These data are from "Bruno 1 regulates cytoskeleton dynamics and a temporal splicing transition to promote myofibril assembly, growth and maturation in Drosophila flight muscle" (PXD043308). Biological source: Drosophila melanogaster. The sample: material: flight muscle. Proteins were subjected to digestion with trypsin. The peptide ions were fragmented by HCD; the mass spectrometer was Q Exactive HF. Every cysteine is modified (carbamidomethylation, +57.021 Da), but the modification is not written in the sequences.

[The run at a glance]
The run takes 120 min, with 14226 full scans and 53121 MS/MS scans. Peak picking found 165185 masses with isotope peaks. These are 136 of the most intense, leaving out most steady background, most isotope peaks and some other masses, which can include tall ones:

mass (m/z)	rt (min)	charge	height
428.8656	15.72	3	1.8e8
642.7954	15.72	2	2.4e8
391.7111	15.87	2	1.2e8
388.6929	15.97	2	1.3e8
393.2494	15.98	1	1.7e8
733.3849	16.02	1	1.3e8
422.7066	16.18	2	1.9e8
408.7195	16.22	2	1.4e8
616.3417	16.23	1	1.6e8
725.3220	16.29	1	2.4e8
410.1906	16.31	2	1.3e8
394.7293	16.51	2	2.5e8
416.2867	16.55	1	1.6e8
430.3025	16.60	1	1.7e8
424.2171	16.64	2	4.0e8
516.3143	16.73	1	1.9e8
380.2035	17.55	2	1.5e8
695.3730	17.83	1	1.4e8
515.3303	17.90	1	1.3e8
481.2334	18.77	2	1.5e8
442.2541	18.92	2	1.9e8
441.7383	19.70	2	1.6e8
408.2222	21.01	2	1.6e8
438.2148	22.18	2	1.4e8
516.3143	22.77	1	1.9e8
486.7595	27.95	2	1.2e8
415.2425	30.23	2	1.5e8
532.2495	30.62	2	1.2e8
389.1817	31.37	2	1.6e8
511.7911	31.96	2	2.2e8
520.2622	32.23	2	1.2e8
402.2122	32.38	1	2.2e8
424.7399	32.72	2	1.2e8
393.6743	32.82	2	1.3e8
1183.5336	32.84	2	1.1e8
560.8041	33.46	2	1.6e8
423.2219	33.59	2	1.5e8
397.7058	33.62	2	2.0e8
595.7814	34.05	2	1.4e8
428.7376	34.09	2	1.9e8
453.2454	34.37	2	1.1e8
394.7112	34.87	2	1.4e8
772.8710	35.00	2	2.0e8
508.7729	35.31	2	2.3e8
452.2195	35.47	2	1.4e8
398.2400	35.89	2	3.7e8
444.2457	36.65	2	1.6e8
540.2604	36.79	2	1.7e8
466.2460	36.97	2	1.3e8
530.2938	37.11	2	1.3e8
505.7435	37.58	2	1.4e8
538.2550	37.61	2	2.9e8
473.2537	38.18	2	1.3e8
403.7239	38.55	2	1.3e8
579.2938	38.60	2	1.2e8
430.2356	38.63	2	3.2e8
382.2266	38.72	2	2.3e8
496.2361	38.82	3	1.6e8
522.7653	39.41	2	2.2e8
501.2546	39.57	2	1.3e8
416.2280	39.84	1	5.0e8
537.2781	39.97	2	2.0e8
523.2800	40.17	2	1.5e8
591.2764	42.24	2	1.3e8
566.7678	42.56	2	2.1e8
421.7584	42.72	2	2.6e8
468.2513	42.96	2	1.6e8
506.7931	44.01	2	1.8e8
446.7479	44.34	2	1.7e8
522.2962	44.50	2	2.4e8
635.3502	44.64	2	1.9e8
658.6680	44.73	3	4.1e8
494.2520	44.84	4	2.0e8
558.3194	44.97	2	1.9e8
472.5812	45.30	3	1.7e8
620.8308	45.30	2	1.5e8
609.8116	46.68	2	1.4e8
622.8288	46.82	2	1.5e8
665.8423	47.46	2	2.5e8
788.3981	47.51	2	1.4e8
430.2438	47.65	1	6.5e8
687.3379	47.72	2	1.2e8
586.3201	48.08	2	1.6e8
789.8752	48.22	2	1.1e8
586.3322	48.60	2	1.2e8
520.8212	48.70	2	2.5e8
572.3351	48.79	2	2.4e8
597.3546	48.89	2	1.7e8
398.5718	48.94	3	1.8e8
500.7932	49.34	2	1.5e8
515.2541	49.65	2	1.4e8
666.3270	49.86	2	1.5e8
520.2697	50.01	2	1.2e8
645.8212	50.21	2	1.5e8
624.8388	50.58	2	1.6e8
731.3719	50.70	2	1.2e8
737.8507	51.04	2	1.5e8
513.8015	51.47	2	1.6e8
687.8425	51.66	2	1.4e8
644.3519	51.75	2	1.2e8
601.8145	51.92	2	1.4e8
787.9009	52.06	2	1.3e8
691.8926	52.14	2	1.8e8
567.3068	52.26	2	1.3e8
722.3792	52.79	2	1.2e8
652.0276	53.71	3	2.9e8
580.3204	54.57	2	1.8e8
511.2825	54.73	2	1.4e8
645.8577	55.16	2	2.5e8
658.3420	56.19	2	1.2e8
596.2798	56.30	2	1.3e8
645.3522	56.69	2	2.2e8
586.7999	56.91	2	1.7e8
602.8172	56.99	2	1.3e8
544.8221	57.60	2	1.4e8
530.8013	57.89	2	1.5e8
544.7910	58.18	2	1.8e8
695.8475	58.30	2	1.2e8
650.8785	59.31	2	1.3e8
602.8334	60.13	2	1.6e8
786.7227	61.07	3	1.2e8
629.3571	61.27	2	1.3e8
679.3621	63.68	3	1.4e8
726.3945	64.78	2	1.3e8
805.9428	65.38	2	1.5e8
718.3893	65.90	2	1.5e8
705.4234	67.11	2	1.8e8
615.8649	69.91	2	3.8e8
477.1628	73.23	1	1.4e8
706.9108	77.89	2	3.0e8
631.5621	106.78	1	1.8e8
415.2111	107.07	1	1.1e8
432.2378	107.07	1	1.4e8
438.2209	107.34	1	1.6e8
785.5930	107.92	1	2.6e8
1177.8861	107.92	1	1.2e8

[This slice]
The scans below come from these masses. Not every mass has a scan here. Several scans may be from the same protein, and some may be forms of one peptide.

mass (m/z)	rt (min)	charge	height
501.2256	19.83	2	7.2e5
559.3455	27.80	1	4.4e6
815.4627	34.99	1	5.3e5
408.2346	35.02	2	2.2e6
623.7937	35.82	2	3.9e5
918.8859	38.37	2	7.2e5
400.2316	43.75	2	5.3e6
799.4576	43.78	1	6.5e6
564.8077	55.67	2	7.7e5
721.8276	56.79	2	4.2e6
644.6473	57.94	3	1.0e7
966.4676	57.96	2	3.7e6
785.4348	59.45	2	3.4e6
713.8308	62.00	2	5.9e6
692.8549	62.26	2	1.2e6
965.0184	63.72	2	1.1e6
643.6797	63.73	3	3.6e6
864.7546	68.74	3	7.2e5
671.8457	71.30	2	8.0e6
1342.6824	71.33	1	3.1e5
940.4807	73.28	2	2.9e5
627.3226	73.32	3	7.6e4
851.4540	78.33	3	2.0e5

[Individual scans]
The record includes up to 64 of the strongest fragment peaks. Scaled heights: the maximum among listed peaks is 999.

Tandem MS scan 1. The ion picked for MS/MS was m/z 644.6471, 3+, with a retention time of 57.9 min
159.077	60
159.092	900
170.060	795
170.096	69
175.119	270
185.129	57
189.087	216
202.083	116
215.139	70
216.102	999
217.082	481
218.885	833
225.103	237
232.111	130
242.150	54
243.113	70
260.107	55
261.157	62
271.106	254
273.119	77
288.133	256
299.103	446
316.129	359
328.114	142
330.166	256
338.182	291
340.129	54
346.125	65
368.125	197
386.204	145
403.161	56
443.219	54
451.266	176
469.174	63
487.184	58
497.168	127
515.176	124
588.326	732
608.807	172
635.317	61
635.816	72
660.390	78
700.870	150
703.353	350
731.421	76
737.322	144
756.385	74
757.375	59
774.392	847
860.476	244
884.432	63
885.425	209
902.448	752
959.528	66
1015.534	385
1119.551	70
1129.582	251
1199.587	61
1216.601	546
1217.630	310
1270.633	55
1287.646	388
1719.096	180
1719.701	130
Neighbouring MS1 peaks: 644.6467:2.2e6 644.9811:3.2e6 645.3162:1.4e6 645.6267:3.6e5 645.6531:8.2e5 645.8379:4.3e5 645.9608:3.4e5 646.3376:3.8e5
Top hit: WESEIASNLQADHLYR (prob. 0.99)
Protein: NADH dehydrogenase (ubiquinone) 23 kDa subunit (ND-23, Q9VF27)
Peak labels: 159.077 internal AS, 159.092 imm. W, 175.119 y1, 185.129 internal IA, 189.087 internal ES-CO, 202.083 internal SN, 217.082 internal ES, 242.150 internal LQ, 273.119 internal ASN, 288.133 a2, 316.129 b2, 328.114 internal ESE-H2O, 330.166 internal SEI, 338.182 y2, 346.125 internal ESE, 386.204 internal IASN, 403.161 b3, 443.219 y7-NH3++, 451.266 y3, 588.326 y4, 608.807 y10++, 635.317 y11-H2O++, 635.816 y11-NH3++, 700.870 y12++, 703.353 y5, 756.385 y6-H2O, 774.392 y6, 884.432 y7-H2O, 885.425 y7-NH3, 902.448 y7, 1015.534 y8, 1129.582 y9, 1199.587 y10-NH3, 1216.601 y10, 1287.646 y11

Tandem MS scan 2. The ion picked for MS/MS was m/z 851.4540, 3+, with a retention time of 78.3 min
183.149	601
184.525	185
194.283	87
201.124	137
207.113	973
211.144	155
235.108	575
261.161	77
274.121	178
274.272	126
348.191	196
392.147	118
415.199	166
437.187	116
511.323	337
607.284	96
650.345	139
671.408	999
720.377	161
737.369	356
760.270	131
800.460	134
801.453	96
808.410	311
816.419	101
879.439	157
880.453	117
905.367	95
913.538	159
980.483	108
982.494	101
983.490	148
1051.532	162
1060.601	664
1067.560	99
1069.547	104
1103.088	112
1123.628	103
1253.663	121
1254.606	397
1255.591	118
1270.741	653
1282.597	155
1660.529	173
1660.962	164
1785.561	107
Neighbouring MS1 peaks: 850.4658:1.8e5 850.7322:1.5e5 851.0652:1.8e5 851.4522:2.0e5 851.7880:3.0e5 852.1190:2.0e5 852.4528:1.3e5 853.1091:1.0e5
Top hit: SFLANESIVNNAPIFIEPNSLLK plus a sodium ion in place of a proton (+21.982 Da), site not determined (prob. 0.40)
Protein: DNA-binding protein modulo (mod, P13469), if the peptide is right
Peak labels: 183.149 internal PI-CO, 201.124 internal SI, 207.113 a2, 211.144 internal PI, 235.108 b2, 261.161 internal FL, 348.191 b3, 671.408 y6, 800.460 y7, 913.538 y8, 983.490 b9, 1060.601 y9, 1067.560 y19++, 1103.088 y20++, 1254.606 a12, 1270.741 y11, 1282.597 b12

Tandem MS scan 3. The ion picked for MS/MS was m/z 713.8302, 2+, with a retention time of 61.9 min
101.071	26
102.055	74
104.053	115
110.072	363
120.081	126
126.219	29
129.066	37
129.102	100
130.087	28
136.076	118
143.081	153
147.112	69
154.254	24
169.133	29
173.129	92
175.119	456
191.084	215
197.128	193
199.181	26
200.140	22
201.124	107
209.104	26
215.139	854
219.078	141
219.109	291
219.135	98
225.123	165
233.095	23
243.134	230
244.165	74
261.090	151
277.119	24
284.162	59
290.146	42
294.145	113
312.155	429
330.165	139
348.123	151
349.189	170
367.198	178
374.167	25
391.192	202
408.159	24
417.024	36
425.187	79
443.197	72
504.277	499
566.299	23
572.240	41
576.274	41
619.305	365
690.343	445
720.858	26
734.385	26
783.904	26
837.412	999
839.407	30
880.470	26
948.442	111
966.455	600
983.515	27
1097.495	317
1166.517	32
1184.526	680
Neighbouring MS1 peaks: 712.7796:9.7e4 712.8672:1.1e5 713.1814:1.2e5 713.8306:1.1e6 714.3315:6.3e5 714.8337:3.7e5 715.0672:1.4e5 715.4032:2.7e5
Top hit: ELSMEFADITDR (prob. 0.99)
Protein: NADH dehydrogenase (ubiquinone) 23 kDa subunit (ND-23, Q9VF27)
Peak labels: 102.055 a1, 104.053 imm. M, 120.081 imm. F, 173.129 internal LS-CO, 175.119 y1, 201.124 internal LS, 215.139 a2, 225.123 b2-H2O, 233.095 internal ME-CO, 243.134 b2, 261.090 internal ME, 277.119 internal EF, 290.146 y2, 312.155 b3-H2O, 330.165 b3, 348.123 internal SME, 374.167 y3-NH3, 391.192 y3, 408.159 internal MEF, 443.197 b4-H2O, 504.277 y4, 572.240 b5-H2O, 619.305 y5, 690.343 y6, 837.412 y7, 948.442 y8-H2O, 966.455 y8, 1097.495 y9, 1166.517 y10-H2O, 1184.526 y10

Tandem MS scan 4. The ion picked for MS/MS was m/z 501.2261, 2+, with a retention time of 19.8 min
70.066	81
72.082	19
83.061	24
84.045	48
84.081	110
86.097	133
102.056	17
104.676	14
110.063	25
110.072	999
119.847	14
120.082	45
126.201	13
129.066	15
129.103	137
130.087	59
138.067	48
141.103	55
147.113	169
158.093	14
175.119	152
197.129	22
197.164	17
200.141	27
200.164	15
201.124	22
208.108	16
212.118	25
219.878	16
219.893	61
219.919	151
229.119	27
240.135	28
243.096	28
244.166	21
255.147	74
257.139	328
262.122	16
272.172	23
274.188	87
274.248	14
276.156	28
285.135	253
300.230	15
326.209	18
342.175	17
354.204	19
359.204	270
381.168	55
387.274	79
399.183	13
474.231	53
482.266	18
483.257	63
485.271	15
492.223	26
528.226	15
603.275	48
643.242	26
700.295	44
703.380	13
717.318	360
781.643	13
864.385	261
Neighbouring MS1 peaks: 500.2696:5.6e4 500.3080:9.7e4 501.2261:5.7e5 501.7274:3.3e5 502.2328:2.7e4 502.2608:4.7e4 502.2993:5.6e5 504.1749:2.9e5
Top hit: HFNEDSPR (prob. 0.99)
Protein: Serine/threonine-protein phosphatase 4 regulatory subunit 2 (PPP4R2r, Q9W2U4)
Peak labels: 70.066 imm. P, 84.045 imm. E-H2O, 102.056 imm. E, 110.072 imm. H, 120.082 imm. F, 158.093 y1-NH3, 175.119 y1, 255.147 y2-NH3, 257.139 a2, 272.172 y2, 285.135 b2, 342.175 y3-NH3, 359.204 y3, 381.168 b3-H2O, 399.183 b3, 474.231 y4, 492.223 prec-H2O++, 528.226 b4, 603.275 y5, 643.242 b5, 700.295 y6-NH3, 717.318 y6, 864.385 y7

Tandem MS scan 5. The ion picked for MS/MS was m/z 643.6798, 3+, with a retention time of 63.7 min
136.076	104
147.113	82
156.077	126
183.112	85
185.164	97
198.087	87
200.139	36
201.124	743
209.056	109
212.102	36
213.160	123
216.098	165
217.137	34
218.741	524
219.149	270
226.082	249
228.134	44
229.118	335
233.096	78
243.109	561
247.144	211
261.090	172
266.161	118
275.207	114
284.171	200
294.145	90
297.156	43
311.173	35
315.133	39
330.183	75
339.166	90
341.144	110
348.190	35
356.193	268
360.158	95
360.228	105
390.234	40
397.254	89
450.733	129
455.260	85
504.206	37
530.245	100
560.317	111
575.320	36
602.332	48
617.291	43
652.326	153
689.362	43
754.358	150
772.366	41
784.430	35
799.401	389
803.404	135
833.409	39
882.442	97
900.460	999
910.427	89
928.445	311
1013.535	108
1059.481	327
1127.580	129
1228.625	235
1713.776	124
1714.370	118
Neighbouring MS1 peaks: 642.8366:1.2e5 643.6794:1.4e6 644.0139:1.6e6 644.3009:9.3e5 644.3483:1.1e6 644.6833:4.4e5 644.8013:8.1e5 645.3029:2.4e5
Top hit: NQIVFVTNLPNEYLHK (prob. 0.99)
Protein: DNA-binding protein modulo (mod, P13469)
Peak labels: 136.076 imm. Y, 147.113 y1, 226.082 b2-NH3, 243.109 b2, 266.161 y2-H2O, 284.171 y2, 330.183 internal FVT-H2O, 339.166 b3-NH3, 341.144 internal PNE, 348.190 internal FVT, 356.193 b3, 360.228 internal IVF, 397.254 y3, 450.733 y7++, 455.260 b4, 504.206 internal PNEY, 560.317 y4, 602.332 b5, 617.291 internal PNEYL, 689.362 y5, 784.430 b7-H2O, 803.404 y6, 882.442 y7-H2O, 900.460 y7, 1013.535 y8, 1127.580 y9, 1228.625 y10

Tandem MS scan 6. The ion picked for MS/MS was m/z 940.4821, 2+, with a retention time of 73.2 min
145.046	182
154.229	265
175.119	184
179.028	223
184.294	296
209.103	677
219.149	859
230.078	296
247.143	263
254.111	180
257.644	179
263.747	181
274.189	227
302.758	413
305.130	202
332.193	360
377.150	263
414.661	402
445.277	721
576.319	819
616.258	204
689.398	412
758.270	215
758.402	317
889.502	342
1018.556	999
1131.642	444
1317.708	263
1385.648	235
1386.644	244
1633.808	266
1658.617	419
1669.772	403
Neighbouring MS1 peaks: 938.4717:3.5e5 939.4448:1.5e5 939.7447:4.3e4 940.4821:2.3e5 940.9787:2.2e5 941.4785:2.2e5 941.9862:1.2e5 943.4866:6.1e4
Top hit: VFNDSGEIESIIMLGQK (prob. 0.99)
Protein: DNA-binding protein modulo (mod, P13469)
Peak labels: 219.149 a2, 230.078 internal ND, 247.143 b2, 332.193 y3, 445.277 y4, 576.319 y5, 689.398 y6, 889.502 y8, 1018.556 y9, 1131.642 y10, 1317.708 y12, 1633.808 y15

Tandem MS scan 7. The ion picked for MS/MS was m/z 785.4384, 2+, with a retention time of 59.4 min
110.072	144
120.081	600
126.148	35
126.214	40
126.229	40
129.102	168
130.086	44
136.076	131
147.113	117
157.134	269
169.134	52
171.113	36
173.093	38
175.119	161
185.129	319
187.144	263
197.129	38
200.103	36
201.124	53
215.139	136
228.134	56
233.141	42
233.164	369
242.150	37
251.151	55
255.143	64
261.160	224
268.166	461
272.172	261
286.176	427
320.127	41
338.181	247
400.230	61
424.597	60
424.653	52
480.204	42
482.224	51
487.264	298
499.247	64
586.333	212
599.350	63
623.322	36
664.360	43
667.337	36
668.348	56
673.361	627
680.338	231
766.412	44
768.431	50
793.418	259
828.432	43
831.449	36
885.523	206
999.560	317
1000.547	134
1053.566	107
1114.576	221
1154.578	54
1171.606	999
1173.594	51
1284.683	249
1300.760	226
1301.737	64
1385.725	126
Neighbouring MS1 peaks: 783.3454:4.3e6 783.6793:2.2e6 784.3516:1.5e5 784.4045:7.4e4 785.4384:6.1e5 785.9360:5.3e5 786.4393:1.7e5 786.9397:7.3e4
Top hit: ALTLGDNVLSVSQPR (prob. 0.90)
Protein: DNA-binding protein modulo (mod, P13469)
Peak labels: 157.134 a2, 171.113 internal LG, 175.119 y1, 185.129 b2, 187.144 internal LT-CO, 197.129 internal LT-H2O, 201.124 internal LS, 215.139 internal LT, 255.143 y2-NH3, 268.166 b3-H2O, 272.172 y2, 286.176 b3, 400.230 y3, 487.264 y4, 586.333 y5, 667.337 b7-H2O, 673.361 y6, 766.412 b8-H2O, 768.431 y7-H2O, 885.523 y8, 999.560 y9, 1114.576 y10, 1154.578 y11-NH3, 1171.606 y11, 1284.683 y12, 1385.725 y13

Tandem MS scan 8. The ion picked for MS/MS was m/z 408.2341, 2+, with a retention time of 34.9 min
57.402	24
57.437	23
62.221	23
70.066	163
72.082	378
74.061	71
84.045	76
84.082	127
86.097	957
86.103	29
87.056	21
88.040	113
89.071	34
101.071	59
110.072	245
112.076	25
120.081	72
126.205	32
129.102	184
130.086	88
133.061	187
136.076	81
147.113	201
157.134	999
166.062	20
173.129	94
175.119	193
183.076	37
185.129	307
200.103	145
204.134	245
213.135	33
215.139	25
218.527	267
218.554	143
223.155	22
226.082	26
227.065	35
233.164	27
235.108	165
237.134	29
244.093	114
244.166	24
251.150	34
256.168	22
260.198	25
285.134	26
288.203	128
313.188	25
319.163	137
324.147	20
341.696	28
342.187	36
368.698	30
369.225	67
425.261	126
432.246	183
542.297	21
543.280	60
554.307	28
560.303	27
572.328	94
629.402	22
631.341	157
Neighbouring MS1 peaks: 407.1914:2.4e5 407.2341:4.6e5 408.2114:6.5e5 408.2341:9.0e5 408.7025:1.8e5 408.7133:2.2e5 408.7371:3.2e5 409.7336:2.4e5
Top hit: ALAQLDGK (prob. 0.99)
Protein: DNA-binding protein modulo (mod, P13469)
Peak labels: 84.045 imm. Q-NH3, 84.082 imm. K-NH3, 86.097 imm. L/I, 88.040 imm. D, 101.071 imm. Q, 129.102 y1-H2O, 130.086 y1-NH3, 147.113 y1, 157.134 a2, 185.129 b2, 200.103 internal AQ, 204.134 y2, 256.168 b3, 313.188 internal LAQ, 319.163 y3, 432.246 y4, 542.297 y5-H2O, 543.280 y5-NH3, 560.303 y5, 631.341 y6

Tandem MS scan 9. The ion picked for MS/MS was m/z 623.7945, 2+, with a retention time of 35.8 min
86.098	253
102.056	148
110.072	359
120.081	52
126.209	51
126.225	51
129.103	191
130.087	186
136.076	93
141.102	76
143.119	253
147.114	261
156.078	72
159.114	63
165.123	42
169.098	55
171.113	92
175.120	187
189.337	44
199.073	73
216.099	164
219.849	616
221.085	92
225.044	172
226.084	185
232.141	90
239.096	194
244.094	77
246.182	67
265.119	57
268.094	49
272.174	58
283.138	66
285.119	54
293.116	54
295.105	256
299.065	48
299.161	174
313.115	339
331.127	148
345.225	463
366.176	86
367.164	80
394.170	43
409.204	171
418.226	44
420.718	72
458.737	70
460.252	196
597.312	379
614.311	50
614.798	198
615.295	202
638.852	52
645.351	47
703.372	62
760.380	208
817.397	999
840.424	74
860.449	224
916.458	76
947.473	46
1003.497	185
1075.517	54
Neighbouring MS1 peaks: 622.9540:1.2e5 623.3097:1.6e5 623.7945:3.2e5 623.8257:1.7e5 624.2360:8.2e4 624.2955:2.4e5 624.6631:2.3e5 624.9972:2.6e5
Top hit: ENSVGYHDIGR (prob. 0.99)
Protein: Putative ferric-chelate reductase 1 homolog (CG8399, Q8MSU3)
Peak labels: 86.098 imm. L/I, 102.056 a1, 110.072 imm. H, 136.076 imm. Y, 143.119 internal IG-CO, 171.113 internal IG, 175.120 y1, 216.099 a2, 226.084 b2-H2O, 232.141 y2, 244.094 b2, 299.161 y5++, 313.115 b3-H2O, 331.127 b3, 345.225 y3, 366.176 internal HDI, 394.170 b7++, 409.204 y7++, 458.737 y8++, 460.252 y4, 597.312 y5, 614.798 prec-H2O++, 615.295 prec-H2O++ isotope, 760.380 y6, 817.397 y7, 916.458 y8, 1003.497 y9

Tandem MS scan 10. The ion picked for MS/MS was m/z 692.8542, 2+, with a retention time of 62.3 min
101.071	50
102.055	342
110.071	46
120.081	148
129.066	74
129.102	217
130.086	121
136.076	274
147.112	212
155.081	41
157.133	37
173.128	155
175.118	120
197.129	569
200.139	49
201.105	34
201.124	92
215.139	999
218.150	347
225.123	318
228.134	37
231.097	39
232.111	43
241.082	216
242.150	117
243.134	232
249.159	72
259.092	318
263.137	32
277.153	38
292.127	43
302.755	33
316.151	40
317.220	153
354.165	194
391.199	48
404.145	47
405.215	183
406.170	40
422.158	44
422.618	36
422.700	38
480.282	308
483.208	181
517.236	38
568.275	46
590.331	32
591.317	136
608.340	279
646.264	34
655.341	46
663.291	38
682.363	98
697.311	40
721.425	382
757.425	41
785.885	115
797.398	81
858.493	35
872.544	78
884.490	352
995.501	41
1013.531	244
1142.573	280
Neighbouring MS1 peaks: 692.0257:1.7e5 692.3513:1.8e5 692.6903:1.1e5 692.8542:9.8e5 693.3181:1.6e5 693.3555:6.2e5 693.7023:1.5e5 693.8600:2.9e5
Top hit: ELEEYLQYVAK (prob. 0.99)
Protein: Serine/threonine-protein phosphatase 4 regulatory subunit 2 (PPP4R2r, Q9W2U4)
Peak labels: 101.071 imm. Q, 102.055 a1, 129.102 y1-H2O, 130.086 y1-NH3, 136.076 imm. Y, 147.112 y1, 200.139 y2-H2O, 201.124 y2-NH3, 215.139 a2, 218.150 y2, 225.123 b2-H2O, 231.097 internal EE-CO, 241.082 internal EE-H2O, 242.150 internal LQ, 243.134 b2, 249.159 internal YL-CO, 259.092 internal EE, 263.137 internal YV, 277.153 internal YL, 292.127 internal QY, 317.220 y3, 354.165 b3-H2O, 391.199 internal QYV, 404.145 internal EEY-H2O, 405.215 internal YLQ, 422.158 internal EEY, 480.282 y4, 483.208 b4-H2O, 568.275 internal YLQY, 591.317 y5-NH3, 608.340 y5, 721.425 y6, 884.490 y7, 1013.531 y8, 1142.573 y9

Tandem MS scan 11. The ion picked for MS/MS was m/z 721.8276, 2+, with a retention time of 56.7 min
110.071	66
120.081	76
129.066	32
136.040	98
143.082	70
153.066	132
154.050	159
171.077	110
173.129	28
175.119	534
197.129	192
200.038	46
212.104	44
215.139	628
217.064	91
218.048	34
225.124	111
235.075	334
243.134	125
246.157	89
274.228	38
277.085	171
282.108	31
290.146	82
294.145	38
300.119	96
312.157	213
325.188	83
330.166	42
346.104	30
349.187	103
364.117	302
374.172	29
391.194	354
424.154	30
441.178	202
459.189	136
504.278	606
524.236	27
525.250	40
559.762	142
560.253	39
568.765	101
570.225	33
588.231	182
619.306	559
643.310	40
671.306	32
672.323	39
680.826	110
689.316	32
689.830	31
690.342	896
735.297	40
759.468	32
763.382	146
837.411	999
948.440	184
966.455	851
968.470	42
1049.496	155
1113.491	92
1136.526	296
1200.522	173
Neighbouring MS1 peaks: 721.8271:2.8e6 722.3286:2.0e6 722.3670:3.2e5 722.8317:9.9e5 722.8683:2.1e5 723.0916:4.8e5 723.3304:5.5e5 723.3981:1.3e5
Relative to scan 3, this peptide measures about 15.99 Da heavier. The peaks in common include scan 3's y1, y2, y3, y4, y5, y6, y7 and y8. Moved by the same mass: that scan's y9 to 1113.491, y10 to 1200.522.
Top hit: ELSM(ox)EFADITDR (prob. 0.99)
Protein: NADH dehydrogenase (ubiquinone) 23 kDa subunit (ND-23, Q9VF27)
Peak labels: 120.081 imm. F, 175.119 y1, 215.139 a2, 217.064 internal SM(ox)-H2O, 225.124 b2-H2O, 235.075 internal SM(ox), 243.134 b2, 277.085 internal M(ox)E, 290.146 y2, 312.157 b3-H2O, 330.166 b3, 346.104 internal SM(ox)E-H2O, 364.117 internal SM(ox)E, 391.194 y3, 424.154 internal M(ox)EF, 459.189 b4-H2O, 504.278 y4, 588.231 b5-H2O, 619.306 y5, 689.316 b6-CH4SO, 689.830 prec-CH4SO++, 690.342 y6, 735.297 b6-H2O, 837.411 y7, 948.440 y8-H2O, 966.455 y8, 1049.496 y9-CH4SO, 1113.491 y9, 1136.526 y10-CH4SO, 1200.522 y10

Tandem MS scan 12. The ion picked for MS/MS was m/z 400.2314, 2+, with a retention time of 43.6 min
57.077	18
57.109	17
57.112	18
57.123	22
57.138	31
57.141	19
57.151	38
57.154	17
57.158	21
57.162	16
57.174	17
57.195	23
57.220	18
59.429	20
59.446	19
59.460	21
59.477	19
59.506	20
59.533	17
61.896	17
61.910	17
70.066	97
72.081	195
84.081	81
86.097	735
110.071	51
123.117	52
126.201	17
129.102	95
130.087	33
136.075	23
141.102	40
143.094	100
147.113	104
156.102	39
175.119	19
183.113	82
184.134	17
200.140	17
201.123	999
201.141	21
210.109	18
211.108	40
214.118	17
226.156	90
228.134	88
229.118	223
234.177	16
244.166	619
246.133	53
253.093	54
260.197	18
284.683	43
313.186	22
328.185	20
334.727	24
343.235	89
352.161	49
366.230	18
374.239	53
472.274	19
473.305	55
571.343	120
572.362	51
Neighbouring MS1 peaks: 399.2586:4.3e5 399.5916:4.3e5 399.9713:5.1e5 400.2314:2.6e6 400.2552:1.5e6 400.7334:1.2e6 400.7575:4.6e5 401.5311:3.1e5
Top hit: DIVEVPK (prob. 0.99)
Protein: NADH dehydrogenase (ubiquinone) 23 kDa subunit (ND-23, Q9VF27)
Peak labels: 70.066 imm. P, 72.081 imm. V, 84.081 imm. K-NH3, 86.097 imm. L/I, 129.102 y1-H2O, 130.087 y1-NH3, 147.113 y1, 201.123 a2, 211.108 b2-H2O, 226.156 y2-H2O, 229.118 b2, 244.166 y2, 328.185 b3, 343.235 y3, 472.274 y4, 571.343 y5

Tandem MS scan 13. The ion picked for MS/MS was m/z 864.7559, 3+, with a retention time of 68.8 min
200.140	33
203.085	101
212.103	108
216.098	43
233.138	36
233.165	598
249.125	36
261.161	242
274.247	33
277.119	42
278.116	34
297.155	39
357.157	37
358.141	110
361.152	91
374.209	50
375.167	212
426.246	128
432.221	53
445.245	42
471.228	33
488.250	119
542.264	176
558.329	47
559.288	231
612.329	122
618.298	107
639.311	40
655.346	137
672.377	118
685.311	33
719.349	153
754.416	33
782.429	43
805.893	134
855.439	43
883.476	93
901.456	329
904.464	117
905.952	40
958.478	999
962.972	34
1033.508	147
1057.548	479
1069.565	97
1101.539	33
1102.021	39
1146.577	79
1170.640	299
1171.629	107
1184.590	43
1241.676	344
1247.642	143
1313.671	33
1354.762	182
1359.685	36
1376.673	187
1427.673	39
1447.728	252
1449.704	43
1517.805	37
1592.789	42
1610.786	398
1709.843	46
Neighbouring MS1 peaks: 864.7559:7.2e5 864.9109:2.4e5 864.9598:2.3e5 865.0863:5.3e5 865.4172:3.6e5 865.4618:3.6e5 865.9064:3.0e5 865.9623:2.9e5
Top hit: unassigned
Part of the spectrum fits: NPYLALVGPMEQQLR/2 at m/z 864.96, with 212.103 b2, 375.167 b3, 488.250 b4, 559.288 b5, 672.377 b6, 901.456 y7, 958.478 y8, 1057.548 y9, 1517.805 y13

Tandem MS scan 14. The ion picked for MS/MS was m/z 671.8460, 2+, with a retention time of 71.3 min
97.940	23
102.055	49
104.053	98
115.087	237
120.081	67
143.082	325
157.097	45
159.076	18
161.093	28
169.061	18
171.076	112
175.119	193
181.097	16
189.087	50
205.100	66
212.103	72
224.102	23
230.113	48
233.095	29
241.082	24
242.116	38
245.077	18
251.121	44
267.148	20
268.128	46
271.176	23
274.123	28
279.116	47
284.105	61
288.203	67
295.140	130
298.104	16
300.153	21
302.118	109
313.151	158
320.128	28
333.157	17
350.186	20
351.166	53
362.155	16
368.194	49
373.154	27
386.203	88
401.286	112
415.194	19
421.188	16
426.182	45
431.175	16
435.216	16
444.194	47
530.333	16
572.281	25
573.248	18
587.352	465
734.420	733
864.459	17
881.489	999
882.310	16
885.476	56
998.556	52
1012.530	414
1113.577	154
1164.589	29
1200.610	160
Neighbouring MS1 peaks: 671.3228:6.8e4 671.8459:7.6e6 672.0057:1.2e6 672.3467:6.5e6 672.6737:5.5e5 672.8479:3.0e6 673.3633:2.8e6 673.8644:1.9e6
Top hit: AASTMFFGELLR (prob. 0.99)
Protein: NADH dehydrogenase (ubiquinone) 23 kDa subunit (ND-23, Q9VF27)
Peak labels: 102.055 imm. E, 104.053 imm. M, 115.087 a2, 120.081 imm. F, 143.082 b2, 159.076 internal AS, 161.093 internal ST-CO, 171.076 internal ST-H2O, 175.119 y1, 189.087 internal ST, 205.100 internal TM-CO, 212.103 b3-H2O, 230.113 b3, 233.095 internal TM, 251.121 internal MF-CO, 271.176 y2-NH3, 279.116 internal MF, 288.203 y2, 300.153 internal GEL, 302.118 internal STM-H2O, 313.151 b4-H2O, 320.128 internal STM, 401.286 y3, 426.182 internal MFF, 444.194 b5-H2O, 530.333 y4, 587.352 y5, 734.420 y6, 864.459 y7-NH3, 881.489 y7, 1012.530 y8, 1113.577 y9, 1200.610 y10

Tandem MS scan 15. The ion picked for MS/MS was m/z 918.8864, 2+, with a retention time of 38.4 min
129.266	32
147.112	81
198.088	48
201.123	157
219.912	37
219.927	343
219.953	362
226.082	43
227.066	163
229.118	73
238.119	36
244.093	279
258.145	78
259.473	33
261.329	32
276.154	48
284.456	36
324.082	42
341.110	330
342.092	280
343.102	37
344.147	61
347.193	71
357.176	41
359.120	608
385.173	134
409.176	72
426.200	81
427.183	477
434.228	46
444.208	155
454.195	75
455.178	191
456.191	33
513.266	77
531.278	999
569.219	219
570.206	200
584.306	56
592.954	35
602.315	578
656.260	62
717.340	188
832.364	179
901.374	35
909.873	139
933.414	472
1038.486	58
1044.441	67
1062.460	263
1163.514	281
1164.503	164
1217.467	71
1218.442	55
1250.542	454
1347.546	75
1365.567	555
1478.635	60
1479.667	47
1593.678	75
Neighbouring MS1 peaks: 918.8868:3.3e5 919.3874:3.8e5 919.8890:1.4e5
Top hit: QDDIDSTETDDAPSAEK (prob. 0.99)
Protein: Serine/threonine-protein phosphatase 4 regulatory subunit 2 (PPP4R2r, Q9W2U4)
Peak labels: 147.112 y1, 201.123 internal DI-CO, 226.082 b2-H2O, 227.066 b2-NH3, 229.118 internal DI, 244.093 b2, 258.145 y2-H2O, 276.154 y2, 341.110 b3-H2O, 342.092 b3-NH3, 344.147 internal DDI, 347.193 y3, 359.120 b3, 385.173 internal PSAE, 434.228 y4, 454.195 b4-H2O, 455.178 b4-NH3, 513.266 y5-H2O, 531.278 y5, 569.219 b5-H2O, 570.206 b5-NH3, 584.306 y6-H2O, 602.315 y6, 656.260 b6-H2O, 717.340 y7, 832.364 y8, 909.873 prec-H2O++, 933.414 y9, 1044.441 y10-H2O, 1062.460 y10, 1163.514 y11, 1218.442 b11-NH3, 1250.542 y12, 1347.546 y13-H2O, 1365.567 y13, 1478.635 y14, 1593.678 y15

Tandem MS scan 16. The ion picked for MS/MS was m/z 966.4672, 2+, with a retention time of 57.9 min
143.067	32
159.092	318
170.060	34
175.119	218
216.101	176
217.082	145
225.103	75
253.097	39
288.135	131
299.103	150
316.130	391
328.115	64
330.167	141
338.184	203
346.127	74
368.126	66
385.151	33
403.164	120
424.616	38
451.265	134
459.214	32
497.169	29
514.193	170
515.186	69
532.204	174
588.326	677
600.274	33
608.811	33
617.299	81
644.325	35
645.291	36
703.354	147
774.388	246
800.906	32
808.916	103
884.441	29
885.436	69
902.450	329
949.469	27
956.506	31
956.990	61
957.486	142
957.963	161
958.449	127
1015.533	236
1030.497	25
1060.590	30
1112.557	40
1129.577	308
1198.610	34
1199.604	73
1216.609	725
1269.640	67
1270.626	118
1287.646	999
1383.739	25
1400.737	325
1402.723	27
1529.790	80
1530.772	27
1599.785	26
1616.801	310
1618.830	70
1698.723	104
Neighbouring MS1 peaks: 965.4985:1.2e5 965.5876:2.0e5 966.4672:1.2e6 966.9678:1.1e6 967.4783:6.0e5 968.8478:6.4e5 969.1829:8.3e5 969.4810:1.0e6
The same neutral mass as scan 1, at another charge and at about the same time. Shared peaks include scan 1's y5, y6, y7, y8, y9, y10, y10++ and y11.
Top hit: WESEIASNLQADHLYR (prob. 0.99)
Protein: NADH dehydrogenase (ubiquinone) 23 kDa subunit (ND-23, Q9VF27)
Peak labels: 159.092 imm. W, 175.119 y1, 217.082 internal ES, 288.135 a2, 316.130 b2, 328.115 internal ESE-H2O, 330.167 internal SEI, 338.184 y2, 346.127 internal ESE, 385.151 b3-H2O, 403.164 b3, 451.265 y3, 514.193 b4-H2O, 532.204 b4, 588.326 y4, 608.811 y10++, 617.299 a5, 644.325 y11++, 645.291 b5, 703.354 y5, 774.388 y6, 808.916 y14++, 884.441 y7-H2O, 902.450 y7, 957.963 prec-NH3++, 1015.533 y8, 1030.497 b9, 1112.557 y9-NH3, 1129.577 y9, 1198.610 y10-H2O, 1216.609 y10, 1269.640 y11-H2O, 1270.626 y11-NH3, 1287.646 y11, 1400.737 y12, 1529.790 y13, 1599.785 y14-NH3, 1616.801 y14

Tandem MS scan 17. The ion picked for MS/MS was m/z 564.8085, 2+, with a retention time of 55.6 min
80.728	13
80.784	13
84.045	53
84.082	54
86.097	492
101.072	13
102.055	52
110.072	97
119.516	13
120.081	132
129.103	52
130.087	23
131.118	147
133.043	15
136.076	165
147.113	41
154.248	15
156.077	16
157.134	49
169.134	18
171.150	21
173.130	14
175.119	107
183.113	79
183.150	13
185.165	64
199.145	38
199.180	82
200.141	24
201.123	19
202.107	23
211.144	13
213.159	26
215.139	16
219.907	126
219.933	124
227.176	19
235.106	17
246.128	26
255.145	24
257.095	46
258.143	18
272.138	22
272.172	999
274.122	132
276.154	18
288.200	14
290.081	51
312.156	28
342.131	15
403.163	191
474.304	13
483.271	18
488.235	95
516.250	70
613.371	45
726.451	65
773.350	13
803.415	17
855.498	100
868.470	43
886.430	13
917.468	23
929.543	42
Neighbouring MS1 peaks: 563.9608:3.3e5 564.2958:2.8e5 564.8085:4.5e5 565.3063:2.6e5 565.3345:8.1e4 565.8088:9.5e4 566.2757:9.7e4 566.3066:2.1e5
Top hit: LCELLIDPR (prob. 0.99)
Protein: Serine/threonine-protein phosphatase 4 regulatory subunit 2 (PPP4R2r, Q9W2U4)
Peak labels: 84.045 imm. E-H2O, 86.097 imm. L/I, 102.055 imm. E, 133.043 imm. C(cam), 175.119 y1, 199.180 internal LL-CO, 227.176 internal LL, 246.128 a2, 255.145 y2-NH3, 272.172 y2, 274.122 b2, 290.081 internal CE, 403.163 b3, 516.250 b4, 613.371 y5, 726.451 y6, 855.498 y7

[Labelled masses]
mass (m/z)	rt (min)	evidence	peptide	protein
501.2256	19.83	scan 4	HFNEDSPR	PPP4R2r
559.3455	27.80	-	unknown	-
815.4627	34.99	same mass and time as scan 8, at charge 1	ALAQLDGK	mod
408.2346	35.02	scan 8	ALAQLDGK	mod
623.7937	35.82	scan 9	ENSVGYHDIGR	CG8399
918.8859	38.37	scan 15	QDDIDSTETDDAPSAEK	PPP4R2r
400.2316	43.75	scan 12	DIVEVPK	ND-23
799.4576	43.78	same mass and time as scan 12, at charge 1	DIVEVPK	ND-23
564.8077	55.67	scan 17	LCELLIDPR	PPP4R2r
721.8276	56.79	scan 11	ELSM(ox)EFADITDR	ND-23
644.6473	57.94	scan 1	WESEIASNLQADHLYR	ND-23
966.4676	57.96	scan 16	WESEIASNLQADHLYR	ND-23
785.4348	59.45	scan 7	ALTLGDNVLSVSQPR	mod
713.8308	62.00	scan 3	ELSMEFADITDR	ND-23
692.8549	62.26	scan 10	ELEEYLQYVAK	PPP4R2r
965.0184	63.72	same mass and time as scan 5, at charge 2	NQIVFVTNLPNEYLHK	mod
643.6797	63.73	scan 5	NQIVFVTNLPNEYLHK	mod
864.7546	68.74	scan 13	unknown	-
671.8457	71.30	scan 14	AASTMFFGELLR	ND-23
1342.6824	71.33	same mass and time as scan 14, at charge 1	AASTMFFGELLR	ND-23
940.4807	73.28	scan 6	VFNDSGEIESIIMLGQK	mod
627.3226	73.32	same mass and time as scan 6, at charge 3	VFNDSGEIESIIMLGQK	mod
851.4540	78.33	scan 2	SFLANESIVNNAPIFIEPNSLLK, carrying a sodium ion in place of a proton (+21.982 Da) at an undetermined site (only a guess)	mod, if the peptide is right

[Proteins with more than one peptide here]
- Scans 1, 3, 11, 12, 14 and 16: 4 peptides of NADH dehydrogenase (ubiquinone) 23 kDa subunit (ND-23, Q9VF27). These scans cover residues 35-41, 50-73 and 202-217 of its 217 residues.
- Scans 4, 10, 15 and 17: 4 peptides of Serine/threonine-protein phosphatase 4 regulatory subunit 2 (PPP4R2r, Q9W2U4). These scans cover residues 28-38, 63-70, 109-117 and 398-414 of its 609 residues.
- Scans 5, 6, 7 and 8: 4 peptides of DNA-binding protein modulo (mod, P13469). These scans cover residues 174-189, 236-250, 394-401 and 439-455 of its 542 residues. Scan 2 may belong here too.